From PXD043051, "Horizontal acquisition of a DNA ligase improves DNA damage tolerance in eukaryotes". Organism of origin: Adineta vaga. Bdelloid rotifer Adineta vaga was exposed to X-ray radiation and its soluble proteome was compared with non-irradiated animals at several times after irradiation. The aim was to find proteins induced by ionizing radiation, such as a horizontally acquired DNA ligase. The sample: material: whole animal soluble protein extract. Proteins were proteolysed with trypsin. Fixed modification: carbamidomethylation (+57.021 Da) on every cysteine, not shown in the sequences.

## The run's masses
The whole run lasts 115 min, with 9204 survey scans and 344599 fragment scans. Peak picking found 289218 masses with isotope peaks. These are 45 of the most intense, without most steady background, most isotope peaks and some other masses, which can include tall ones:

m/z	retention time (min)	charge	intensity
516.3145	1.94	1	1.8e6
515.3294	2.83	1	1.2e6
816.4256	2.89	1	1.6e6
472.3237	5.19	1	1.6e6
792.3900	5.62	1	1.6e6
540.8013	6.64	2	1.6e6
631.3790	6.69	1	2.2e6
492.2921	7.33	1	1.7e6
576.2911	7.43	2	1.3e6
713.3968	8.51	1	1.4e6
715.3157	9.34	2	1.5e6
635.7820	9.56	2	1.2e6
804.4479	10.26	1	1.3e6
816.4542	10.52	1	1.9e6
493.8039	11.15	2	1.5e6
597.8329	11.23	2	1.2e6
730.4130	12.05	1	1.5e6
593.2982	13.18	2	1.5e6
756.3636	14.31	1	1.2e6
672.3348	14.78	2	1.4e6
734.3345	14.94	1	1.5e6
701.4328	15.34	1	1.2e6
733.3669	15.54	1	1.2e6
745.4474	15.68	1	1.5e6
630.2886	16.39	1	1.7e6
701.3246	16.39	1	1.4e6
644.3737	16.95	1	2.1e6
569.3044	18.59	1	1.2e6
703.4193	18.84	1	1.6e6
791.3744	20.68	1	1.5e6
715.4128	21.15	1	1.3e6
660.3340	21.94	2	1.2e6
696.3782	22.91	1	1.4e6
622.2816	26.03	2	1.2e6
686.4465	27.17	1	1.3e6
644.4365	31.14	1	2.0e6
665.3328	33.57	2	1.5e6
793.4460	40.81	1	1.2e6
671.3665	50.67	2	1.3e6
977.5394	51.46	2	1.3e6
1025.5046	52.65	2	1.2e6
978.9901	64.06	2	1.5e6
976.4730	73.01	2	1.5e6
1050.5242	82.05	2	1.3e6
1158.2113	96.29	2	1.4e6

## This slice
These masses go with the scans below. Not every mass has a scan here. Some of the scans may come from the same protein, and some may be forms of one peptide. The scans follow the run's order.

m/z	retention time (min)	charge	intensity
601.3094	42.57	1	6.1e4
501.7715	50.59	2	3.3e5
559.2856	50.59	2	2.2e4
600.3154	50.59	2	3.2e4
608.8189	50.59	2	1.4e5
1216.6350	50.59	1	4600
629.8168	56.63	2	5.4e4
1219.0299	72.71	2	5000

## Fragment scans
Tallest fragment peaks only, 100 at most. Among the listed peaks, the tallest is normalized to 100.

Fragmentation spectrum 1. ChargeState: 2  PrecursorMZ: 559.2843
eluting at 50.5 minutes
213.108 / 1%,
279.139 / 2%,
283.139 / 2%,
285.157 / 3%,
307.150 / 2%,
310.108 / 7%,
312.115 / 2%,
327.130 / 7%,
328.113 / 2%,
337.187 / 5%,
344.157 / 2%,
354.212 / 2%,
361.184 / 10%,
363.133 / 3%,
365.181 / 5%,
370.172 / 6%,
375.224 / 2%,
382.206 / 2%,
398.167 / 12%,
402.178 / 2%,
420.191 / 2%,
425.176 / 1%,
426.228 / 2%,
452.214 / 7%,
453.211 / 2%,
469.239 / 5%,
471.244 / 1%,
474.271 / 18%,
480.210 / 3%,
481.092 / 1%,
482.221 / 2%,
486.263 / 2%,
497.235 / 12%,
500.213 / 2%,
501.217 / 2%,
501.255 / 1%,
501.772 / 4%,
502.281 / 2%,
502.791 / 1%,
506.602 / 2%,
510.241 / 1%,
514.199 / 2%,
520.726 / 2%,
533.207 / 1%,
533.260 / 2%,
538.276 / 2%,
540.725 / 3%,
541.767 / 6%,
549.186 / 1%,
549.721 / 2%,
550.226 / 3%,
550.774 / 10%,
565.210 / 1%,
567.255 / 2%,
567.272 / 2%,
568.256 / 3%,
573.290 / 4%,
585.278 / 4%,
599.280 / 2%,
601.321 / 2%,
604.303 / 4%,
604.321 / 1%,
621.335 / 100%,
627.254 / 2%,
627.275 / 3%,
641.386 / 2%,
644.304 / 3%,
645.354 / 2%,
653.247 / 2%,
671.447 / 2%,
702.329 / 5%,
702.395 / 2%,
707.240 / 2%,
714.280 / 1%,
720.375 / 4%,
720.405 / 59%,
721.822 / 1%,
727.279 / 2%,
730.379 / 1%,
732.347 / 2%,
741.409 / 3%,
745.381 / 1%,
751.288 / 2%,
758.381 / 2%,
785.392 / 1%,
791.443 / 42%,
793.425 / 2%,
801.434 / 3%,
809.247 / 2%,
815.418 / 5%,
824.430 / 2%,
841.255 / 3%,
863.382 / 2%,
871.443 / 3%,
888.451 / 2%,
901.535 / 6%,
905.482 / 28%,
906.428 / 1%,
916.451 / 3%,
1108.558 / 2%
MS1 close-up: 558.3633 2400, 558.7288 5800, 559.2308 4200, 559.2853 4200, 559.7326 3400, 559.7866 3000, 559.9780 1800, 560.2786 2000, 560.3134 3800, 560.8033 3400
Plausible peptides:
- DPNAVFLGER, 99%
Protein: Uncharacterized protein (IZO911_LOCUS24513, A0A814UUW6, Adineta steineri)
Assigned peaks:
- PNA internal, 283.139
- NAV internal, 285.157
- b3, 327.130
- y3-NH3, 344.157
- y3, 361.184
- a4, 370.172
- PNAV internal, 382.206
- b4, 398.167
- a5, 469.239
- y4, 474.271
- b5-NH3, 480.210
- b5, 497.235
- y9^2, 501.772
- p-NH3^2, 550.774
- y5-NH3, 604.303
- y5, 621.335
- b6-NH3, 627.275
- b6, 644.304
- y6-H2O, 702.395
- y6, 720.405
- y7, 791.443
- y8-NH3, 888.451
- y8, 905.482

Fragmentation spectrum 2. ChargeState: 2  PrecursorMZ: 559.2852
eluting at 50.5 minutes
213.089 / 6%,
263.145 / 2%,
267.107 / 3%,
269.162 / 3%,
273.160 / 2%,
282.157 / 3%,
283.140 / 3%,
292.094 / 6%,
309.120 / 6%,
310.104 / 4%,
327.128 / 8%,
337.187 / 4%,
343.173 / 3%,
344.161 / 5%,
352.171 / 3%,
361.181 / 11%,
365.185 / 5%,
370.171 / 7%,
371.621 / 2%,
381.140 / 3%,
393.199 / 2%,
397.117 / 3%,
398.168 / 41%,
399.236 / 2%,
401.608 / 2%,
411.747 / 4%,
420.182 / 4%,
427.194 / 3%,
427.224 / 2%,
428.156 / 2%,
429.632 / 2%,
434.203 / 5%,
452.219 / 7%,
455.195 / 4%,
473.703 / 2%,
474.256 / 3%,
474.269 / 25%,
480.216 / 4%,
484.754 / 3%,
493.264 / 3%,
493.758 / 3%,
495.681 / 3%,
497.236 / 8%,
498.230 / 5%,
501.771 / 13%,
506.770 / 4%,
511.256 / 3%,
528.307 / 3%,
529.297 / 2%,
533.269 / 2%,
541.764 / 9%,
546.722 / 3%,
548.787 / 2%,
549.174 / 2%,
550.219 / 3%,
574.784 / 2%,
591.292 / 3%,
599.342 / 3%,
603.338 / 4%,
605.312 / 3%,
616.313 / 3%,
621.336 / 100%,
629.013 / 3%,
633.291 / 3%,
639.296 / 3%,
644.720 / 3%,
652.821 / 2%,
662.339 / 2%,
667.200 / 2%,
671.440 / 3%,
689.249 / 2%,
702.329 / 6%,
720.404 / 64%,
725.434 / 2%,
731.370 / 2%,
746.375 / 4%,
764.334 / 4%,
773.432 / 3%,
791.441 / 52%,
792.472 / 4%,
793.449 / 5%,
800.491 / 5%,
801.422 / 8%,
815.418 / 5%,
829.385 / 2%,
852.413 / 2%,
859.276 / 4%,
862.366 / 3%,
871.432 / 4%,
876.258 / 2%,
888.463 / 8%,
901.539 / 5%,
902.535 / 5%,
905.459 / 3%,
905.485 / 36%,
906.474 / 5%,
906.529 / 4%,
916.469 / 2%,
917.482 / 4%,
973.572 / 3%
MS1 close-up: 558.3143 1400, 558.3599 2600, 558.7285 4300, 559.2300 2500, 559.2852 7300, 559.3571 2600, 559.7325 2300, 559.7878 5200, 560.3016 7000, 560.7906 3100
Same precursor as scan 1 and at about the same time. Recurring here: scan 1's b5, y3, y4, y5, y6, y7, y8 and y9^2.
Plausible peptides:
- DPNAVFLGER, 99%
Protein: Uncharacterized protein (IZO911_LOCUS24513, A0A814UUW6, Adineta steineri)
Assigned peaks:
- b2, 213.089
- PNA internal, 283.140
- b3-H2O, 309.120
- b3-NH3, 310.104
- b3, 327.128
- y3-H2O, 343.173
- y3-NH3, 344.161
- y3, 361.181
- a4, 370.171
- b4-NH3, 381.140
- b4, 398.168
- y4, 474.269
- y9-NH3^2, 493.264
- b5, 497.236
- y9^2, 501.771
- y5, 621.336
- y6, 720.404
- y7-H2O, 773.432
- y7, 791.441
- y8-NH3, 888.463
- y8, 905.485

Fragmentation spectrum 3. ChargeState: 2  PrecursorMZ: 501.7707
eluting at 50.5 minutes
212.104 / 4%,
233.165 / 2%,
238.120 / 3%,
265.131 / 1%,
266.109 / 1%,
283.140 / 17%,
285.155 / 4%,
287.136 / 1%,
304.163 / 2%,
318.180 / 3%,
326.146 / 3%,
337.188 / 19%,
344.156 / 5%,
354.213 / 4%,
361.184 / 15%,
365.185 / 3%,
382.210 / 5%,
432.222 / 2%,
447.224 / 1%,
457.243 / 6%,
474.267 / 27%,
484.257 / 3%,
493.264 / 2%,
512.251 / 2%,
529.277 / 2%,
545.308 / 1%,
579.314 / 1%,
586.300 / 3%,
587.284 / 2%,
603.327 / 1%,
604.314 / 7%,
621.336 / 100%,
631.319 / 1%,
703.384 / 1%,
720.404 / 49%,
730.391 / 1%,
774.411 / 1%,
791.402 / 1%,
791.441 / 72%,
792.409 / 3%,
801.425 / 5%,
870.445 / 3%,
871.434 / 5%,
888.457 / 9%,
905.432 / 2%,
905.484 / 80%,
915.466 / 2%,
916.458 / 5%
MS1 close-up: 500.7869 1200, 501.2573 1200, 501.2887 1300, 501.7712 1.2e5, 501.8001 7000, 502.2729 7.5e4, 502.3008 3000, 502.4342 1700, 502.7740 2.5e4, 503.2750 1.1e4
Compared with scan 1, the neutral mass is about 115.03 Da lighter. The two peak together, so the shorter may have broken off the longer in the ion source. Shared peaks include scan 1's y3, y4, y5, y6, y7 and y8. Shifted by that mass: that scan's b3 to 212.104 (b2 here), b4 to 283.140 (b3 here), b5 to 382.210 (b4 here), b6 to 529.277 (b5 here).
Plausible peptides:
- PNAVFLGER, 99%
Protein: Uncharacterized protein (IZO911_LOCUS24513, A0A814UUW6, Adineta steineri)
Assigned peaks:
- b2, 212.104
- b3-H2O, 265.131
- b3, 283.140
- NAV internal, 285.155
- y2-NH3, 287.136
- y2, 304.163
- AVF internal, 318.180
- y3-NH3, 344.156
- a4, 354.213
- y3, 361.184
- b4-NH3, 365.185
- b4, 382.210
- NAVF internal, 432.222
- FLGE internal, 447.224
- y4-NH3, 457.243
- y4, 474.267
- b5-NH3, 512.251
- b5, 529.277
- y5-H2O, 603.327
- y5-NH3, 604.314
- y5, 621.336
- y6-NH3, 703.384
- y6, 720.404
- y7-NH3, 774.411
- y7, 791.441
- y8-NH3, 888.457
- y8, 905.484

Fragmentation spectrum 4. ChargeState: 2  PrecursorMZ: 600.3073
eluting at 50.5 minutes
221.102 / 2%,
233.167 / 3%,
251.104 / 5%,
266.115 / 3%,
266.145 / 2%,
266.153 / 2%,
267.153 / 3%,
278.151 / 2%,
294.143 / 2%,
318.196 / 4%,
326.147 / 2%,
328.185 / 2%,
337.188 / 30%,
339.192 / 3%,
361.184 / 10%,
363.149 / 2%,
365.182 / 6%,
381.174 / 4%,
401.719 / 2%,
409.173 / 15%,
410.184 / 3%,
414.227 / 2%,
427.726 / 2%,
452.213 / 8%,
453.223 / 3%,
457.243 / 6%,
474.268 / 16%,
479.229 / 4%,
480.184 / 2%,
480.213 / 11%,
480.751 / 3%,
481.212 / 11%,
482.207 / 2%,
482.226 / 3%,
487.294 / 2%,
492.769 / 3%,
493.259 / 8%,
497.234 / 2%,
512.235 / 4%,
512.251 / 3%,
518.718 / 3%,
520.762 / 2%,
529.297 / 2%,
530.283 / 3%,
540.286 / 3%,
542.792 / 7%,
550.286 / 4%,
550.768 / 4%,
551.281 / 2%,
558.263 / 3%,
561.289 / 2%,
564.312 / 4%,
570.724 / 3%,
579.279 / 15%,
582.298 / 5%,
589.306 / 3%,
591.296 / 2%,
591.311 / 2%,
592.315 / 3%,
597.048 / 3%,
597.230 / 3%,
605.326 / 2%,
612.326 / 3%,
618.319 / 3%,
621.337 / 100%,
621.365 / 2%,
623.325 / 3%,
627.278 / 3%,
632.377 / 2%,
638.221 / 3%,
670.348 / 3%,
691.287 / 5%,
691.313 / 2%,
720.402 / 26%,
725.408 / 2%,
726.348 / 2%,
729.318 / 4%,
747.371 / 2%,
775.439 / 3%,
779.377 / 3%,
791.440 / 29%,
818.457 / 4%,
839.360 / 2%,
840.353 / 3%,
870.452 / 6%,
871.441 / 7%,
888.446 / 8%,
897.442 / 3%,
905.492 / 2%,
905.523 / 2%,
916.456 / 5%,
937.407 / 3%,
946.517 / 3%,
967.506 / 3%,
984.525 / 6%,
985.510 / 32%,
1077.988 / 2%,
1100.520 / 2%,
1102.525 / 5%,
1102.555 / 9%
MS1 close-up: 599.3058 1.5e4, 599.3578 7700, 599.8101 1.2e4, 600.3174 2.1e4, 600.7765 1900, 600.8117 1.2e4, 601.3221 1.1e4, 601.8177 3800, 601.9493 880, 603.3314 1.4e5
Compared with scan 2, the neutral mass is about 82.04 Da heavier. The two peak together, so the shorter may have broken off the longer in the ion source. Shared peaks include that scan's y3, y4, y5, y6 and y7. Shifted by that mass: scan 2's b3 to 409.173 (b4 here), b4 to 480.213 (b5 here), b5 to 579.279 (b6 here).
Plausible peptides:
- VDPN[Ammonia-loss]AVFLGER, 75%
Protein: Uncharacterized protein (IZO911_LOCUS24513, A0A814UUW6, Adineta steineri), if the peptide is right
Assigned peaks:
- PN[Ammonia-loss]A internal, 266.115
- b3-H2O, 294.143
- y3, 361.184
- PN[Ammonia-loss]AV internal, 365.182
- a4, 381.174
- b4, 409.173
- a5, 452.213
- y4-NH3, 457.243
- y4, 474.268
- b5, 480.213
- y9^2, 493.259
- PN[Ammonia-loss]AVF internal, 512.251
- y10^2, 550.768
- a6, 551.281
- b6, 579.279
- p-H2O^2, 591.296
- y5, 621.337
- y6, 720.402
- b7, 726.348
- y7, 791.440
- y8-H2O, 870.452
- y8-NH3, 871.441
- y8, 888.446
- y9-H2O, 967.506
- y9, 985.510

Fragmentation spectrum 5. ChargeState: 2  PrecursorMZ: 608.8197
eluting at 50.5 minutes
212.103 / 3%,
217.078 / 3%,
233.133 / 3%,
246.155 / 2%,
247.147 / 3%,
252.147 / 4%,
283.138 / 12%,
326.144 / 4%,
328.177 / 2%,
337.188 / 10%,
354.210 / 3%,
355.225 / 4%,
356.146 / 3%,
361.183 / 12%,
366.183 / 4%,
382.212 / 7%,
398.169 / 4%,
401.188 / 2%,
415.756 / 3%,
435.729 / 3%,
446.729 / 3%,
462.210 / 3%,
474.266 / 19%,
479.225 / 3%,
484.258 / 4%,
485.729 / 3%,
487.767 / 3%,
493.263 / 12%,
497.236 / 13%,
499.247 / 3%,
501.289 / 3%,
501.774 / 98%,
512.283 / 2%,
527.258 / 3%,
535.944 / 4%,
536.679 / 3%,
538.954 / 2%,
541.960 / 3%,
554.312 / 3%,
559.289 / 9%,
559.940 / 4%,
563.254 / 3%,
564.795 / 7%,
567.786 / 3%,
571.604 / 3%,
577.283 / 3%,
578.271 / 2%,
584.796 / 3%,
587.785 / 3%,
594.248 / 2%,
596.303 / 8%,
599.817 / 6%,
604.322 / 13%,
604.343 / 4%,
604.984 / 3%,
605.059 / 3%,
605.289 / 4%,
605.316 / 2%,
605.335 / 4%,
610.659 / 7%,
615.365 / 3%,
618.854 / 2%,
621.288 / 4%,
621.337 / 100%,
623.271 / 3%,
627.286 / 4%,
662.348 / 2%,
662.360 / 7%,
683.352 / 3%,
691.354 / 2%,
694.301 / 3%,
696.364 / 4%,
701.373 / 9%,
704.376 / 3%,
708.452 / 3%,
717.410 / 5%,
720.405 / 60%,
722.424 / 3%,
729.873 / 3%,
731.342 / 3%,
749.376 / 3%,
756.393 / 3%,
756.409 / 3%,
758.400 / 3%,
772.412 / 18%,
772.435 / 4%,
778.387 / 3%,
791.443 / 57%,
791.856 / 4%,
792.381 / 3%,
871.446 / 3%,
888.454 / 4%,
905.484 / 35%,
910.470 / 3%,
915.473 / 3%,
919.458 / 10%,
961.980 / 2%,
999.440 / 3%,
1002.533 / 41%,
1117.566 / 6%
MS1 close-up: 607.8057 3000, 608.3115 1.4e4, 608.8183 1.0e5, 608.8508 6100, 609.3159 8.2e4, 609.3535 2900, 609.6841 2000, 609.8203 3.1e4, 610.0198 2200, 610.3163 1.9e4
Relative to scan 2, the neutral mass is about 99.07 Da heavier. The two peak together, so the shorter may have broken off the longer in the ion source. Shared peaks include that scan's y3, y4, y5, y6, y7, y8 and y9^2. Moved by the same mass: scan 2's b4 to 497.236 (b5 here), b5 to 596.303 (b6 here).
Plausible peptides:
- VDPNAVFLGER, 99%
Protein: Uncharacterized protein (IZO911_LOCUS24513, A0A814UUW6, Adineta steineri)
Assigned peaks:
- PN internal, 212.103
- VF internal, 247.147
- PNA internal, 283.138
- y3, 361.183
- PNAV internal, 382.212
- DPNA internal, 398.169
- y4, 474.266
- b5-H2O, 479.225
- y9-NH3^2, 493.263
- b5, 497.236
- y9^2, 501.774
- y10^2, 559.289
- b6, 596.303
- p-H2O^2, 599.817
- y5, 621.337
- y6, 720.405
- y7, 791.443
- y8-NH3, 888.454
- y8, 905.484
- y9, 1002.533
- y10, 1117.566

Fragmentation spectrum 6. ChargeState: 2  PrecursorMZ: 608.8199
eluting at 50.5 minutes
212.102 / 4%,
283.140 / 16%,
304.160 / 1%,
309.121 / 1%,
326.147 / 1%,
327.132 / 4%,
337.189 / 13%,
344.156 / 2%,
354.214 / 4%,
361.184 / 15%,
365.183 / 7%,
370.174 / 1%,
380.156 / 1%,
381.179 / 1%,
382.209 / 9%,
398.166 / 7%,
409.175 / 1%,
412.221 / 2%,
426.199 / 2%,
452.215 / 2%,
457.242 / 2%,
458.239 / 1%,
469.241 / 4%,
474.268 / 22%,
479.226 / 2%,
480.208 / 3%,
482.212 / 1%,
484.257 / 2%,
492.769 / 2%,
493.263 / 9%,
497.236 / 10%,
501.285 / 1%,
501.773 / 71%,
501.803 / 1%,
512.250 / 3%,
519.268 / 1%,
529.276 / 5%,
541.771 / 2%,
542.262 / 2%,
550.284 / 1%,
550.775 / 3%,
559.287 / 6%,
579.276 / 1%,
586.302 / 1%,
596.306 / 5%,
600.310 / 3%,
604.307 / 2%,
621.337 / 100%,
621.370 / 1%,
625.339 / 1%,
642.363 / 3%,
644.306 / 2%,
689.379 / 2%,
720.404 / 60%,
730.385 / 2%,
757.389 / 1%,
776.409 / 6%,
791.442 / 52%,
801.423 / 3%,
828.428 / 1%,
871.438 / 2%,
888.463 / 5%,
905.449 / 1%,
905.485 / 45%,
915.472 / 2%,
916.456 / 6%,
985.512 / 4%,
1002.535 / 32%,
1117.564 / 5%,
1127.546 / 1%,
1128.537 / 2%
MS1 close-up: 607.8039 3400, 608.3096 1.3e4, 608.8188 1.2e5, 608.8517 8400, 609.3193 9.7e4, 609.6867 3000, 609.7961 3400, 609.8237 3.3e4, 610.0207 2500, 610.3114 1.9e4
Same precursor as scan 5 and at about the same time. Shared peaks include that scan's y5, y6, y7, y8, y9, y9^2, y10 and y10^2.
Plausible peptides:
- VDPNAVFLGER, 99%
Protein: Uncharacterized protein (IZO911_LOCUS24513, A0A814UUW6, Adineta steineri)
Assigned peaks:
- PN internal, 212.102
- PNA internal, 283.140
- y2, 304.160
- DPN internal, 327.132
- y3-NH3, 344.156
- y3, 361.184
- PNAV internal, 382.209
- DPNA internal, 398.166
- b4-NH3, 409.175
- b4, 426.199
- y4-NH3, 457.242
- a5, 469.241
- y4, 474.268
- b5-H2O, 479.226
- b5-NH3, 480.208
- y9-H2O^2, 492.769
- y9-NH3^2, 493.263
- b5, 497.236
- y9^2, 501.773
- PNAVF internal, 529.276
- y10-H2O^2, 550.284
- y10-NH3^2, 550.775
- y10^2, 559.287
- b6-NH3, 579.276
- b6, 596.306
- p-NH3^2, 600.310
- y5-NH3, 604.307
- y5, 621.337
- PNAVFL internal, 642.363
- y6, 720.404
- y7, 791.442
- y8-NH3, 888.463
- y8, 905.485
- y9-NH3, 985.512
- y9, 1002.535
- y10, 1117.564

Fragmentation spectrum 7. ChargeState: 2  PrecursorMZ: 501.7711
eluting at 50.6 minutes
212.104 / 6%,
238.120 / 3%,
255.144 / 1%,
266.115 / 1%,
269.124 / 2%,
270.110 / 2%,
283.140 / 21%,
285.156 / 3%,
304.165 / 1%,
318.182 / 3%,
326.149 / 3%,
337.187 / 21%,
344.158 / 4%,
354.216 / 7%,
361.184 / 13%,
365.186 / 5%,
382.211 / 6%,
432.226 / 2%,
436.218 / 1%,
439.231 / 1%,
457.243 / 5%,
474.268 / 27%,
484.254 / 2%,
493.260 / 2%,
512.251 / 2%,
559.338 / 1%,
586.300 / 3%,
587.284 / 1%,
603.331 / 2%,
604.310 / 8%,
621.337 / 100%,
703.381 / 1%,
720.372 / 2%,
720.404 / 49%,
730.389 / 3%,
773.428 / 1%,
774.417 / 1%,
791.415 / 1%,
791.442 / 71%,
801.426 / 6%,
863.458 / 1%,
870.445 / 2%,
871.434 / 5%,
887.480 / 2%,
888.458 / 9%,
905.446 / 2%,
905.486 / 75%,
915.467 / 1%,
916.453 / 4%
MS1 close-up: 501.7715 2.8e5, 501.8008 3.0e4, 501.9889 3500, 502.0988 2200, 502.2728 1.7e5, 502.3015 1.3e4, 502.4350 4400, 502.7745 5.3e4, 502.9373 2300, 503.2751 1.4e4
The same precursor as scan 3 and at about the same time. Recurring here: scan 3's b4, y2, y3, y4, y5, y6, y7 and y8.
Plausible peptides:
- PNAVFLGER, 99%
Protein: Uncharacterized protein (IZO911_LOCUS24513, A0A814UUW6, Adineta steineri)
Assigned peaks:
- b2, 212.104
- a3, 255.144
- b3-NH3, 266.115
- b3, 283.140
- NAV internal, 285.156
- y2, 304.165
- AVF internal, 318.182
- y3-NH3, 344.158
- a4, 354.216
- y3, 361.184
- b4-NH3, 365.186
- b4, 382.211
- NAVF internal, 432.226
- y4-NH3, 457.243
- y4, 474.268
- p-NH3^2, 493.260
- b5-NH3, 512.251
- y5-H2O, 603.331
- y5-NH3, 604.310
- y5, 621.337
- y6-NH3, 703.381
- y6, 720.404
- y7-H2O, 773.428
- y7-NH3, 774.417
- y7, 791.442
- y8-H2O, 887.480
- y8-NH3, 888.458
- y8, 905.486

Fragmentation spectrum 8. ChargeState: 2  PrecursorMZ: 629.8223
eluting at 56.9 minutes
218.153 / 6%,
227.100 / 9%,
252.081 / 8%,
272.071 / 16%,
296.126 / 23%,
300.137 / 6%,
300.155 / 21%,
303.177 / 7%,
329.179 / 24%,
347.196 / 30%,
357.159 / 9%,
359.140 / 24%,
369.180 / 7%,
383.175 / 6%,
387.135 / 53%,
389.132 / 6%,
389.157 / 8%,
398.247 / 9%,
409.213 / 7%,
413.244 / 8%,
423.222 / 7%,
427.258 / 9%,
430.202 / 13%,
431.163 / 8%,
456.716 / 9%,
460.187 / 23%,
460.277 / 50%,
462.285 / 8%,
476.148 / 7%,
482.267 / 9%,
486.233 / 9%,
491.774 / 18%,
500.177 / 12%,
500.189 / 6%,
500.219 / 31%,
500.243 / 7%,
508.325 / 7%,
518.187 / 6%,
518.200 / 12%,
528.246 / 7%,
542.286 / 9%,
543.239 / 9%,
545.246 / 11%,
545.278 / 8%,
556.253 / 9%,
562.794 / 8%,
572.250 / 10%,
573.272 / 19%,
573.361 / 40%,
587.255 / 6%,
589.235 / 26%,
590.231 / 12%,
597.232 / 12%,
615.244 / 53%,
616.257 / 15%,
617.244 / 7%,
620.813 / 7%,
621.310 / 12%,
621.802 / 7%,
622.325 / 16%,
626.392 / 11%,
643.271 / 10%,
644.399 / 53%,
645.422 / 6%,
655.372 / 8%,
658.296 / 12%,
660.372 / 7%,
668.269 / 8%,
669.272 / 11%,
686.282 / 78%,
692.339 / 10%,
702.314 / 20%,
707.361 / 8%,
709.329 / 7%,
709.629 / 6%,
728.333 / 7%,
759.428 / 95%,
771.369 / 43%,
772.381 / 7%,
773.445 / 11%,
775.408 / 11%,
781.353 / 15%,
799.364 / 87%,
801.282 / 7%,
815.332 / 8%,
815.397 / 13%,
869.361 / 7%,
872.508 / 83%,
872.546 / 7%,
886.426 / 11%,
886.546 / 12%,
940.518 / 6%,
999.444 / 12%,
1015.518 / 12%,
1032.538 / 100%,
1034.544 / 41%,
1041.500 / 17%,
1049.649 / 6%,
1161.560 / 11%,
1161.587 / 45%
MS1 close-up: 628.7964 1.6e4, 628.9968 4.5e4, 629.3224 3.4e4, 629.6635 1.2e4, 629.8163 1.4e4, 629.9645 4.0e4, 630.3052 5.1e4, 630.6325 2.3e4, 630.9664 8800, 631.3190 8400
Plausible peptides:
- PECLDALIEAK, 99%
Protein: Uncharacterized protein (IZO911_LOCUS24513, A0A814UUW6, Adineta steineri)
Assigned peaks:
- y2, 218.153
- b2, 227.100
- LDA internal, 300.155
- y3-H2O, 329.179
- y3, 347.196
- a3, 359.140
- b3, 387.135
- ALIE internal, 427.258
- CLDA internal, 460.187
- y4, 460.277
- b4, 500.219
- y5, 573.361
- a5, 587.255
- b5-H2O, 597.232
- b5, 615.244
- p-H2O^2, 620.813
- p-NH3^2, 621.310
- y6-H2O, 626.392
- y6, 644.399
- b6-H2O, 668.269
- b6, 686.282
- y7, 759.428
- a7, 771.369
- b7-H2O, 781.353
- b7, 799.364
- y8, 872.508
- y9-NH3, 1015.518
- y9, 1032.538
- b9, 1041.500
- y10, 1161.587

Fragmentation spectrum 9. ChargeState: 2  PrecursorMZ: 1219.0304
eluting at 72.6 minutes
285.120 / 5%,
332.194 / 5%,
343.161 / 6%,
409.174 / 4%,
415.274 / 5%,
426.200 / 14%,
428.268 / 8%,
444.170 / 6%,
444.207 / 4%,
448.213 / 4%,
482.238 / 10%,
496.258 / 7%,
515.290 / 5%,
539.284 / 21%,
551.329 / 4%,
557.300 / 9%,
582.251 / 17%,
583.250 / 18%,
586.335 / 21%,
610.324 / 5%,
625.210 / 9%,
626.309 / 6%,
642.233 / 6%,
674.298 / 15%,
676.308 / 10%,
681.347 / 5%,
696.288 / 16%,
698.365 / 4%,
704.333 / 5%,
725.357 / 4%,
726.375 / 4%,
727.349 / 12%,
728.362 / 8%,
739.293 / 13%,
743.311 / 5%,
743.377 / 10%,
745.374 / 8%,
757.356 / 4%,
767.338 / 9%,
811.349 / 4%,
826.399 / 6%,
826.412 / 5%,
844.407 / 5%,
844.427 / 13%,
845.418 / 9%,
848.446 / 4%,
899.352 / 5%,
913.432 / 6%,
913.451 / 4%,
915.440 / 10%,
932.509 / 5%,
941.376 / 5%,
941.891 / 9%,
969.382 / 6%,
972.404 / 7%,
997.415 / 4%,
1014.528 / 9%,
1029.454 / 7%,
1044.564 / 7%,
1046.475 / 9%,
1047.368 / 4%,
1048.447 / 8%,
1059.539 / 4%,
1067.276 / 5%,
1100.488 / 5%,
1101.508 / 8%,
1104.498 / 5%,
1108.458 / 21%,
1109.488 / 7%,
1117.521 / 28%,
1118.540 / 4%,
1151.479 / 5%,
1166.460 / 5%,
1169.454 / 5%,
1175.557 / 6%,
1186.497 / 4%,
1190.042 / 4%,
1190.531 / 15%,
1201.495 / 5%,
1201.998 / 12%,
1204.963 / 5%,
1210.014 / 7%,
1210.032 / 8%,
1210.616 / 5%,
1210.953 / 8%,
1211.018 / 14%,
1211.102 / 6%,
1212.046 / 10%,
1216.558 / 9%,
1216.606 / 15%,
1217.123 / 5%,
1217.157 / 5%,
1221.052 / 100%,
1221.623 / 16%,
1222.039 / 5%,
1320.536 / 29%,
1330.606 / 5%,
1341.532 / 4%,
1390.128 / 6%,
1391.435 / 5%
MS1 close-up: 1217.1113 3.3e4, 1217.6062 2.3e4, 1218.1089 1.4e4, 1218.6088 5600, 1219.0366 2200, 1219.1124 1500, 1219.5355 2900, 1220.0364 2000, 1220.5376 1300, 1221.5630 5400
Plausible peptides: no peptide assigned

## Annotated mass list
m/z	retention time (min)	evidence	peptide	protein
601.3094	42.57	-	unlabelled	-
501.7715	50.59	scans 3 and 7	PNAVFLGER	Uncharacterized protein (A0A814UUW6)
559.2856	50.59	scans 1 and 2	DPNAVFLGER	Uncharacterized protein (A0A814UUW6)
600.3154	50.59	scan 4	VDPN[Ammonia-loss]AVFLGER (uncertain)	Uncharacterized protein (A0A814UUW6), if the peptide is right
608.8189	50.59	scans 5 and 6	VDPNAVFLGER	Uncharacterized protein (A0A814UUW6)
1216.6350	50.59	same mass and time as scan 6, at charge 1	VDPNAVFLGER	Uncharacterized protein (A0A814UUW6)
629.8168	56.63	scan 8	PECLDALIEAK	Uncharacterized protein (A0A814UUW6)
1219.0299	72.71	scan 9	unlabelled	-

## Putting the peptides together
- Scans 1, 2, 3, 5, 6, 7 and 8: 4 peptides of Uncharacterized protein (IZO911_LOCUS24513, A0A814UUW6, Adineta steineri). These scans cover residues 153-174 of its 295 residues. Scan 4 may belong here too.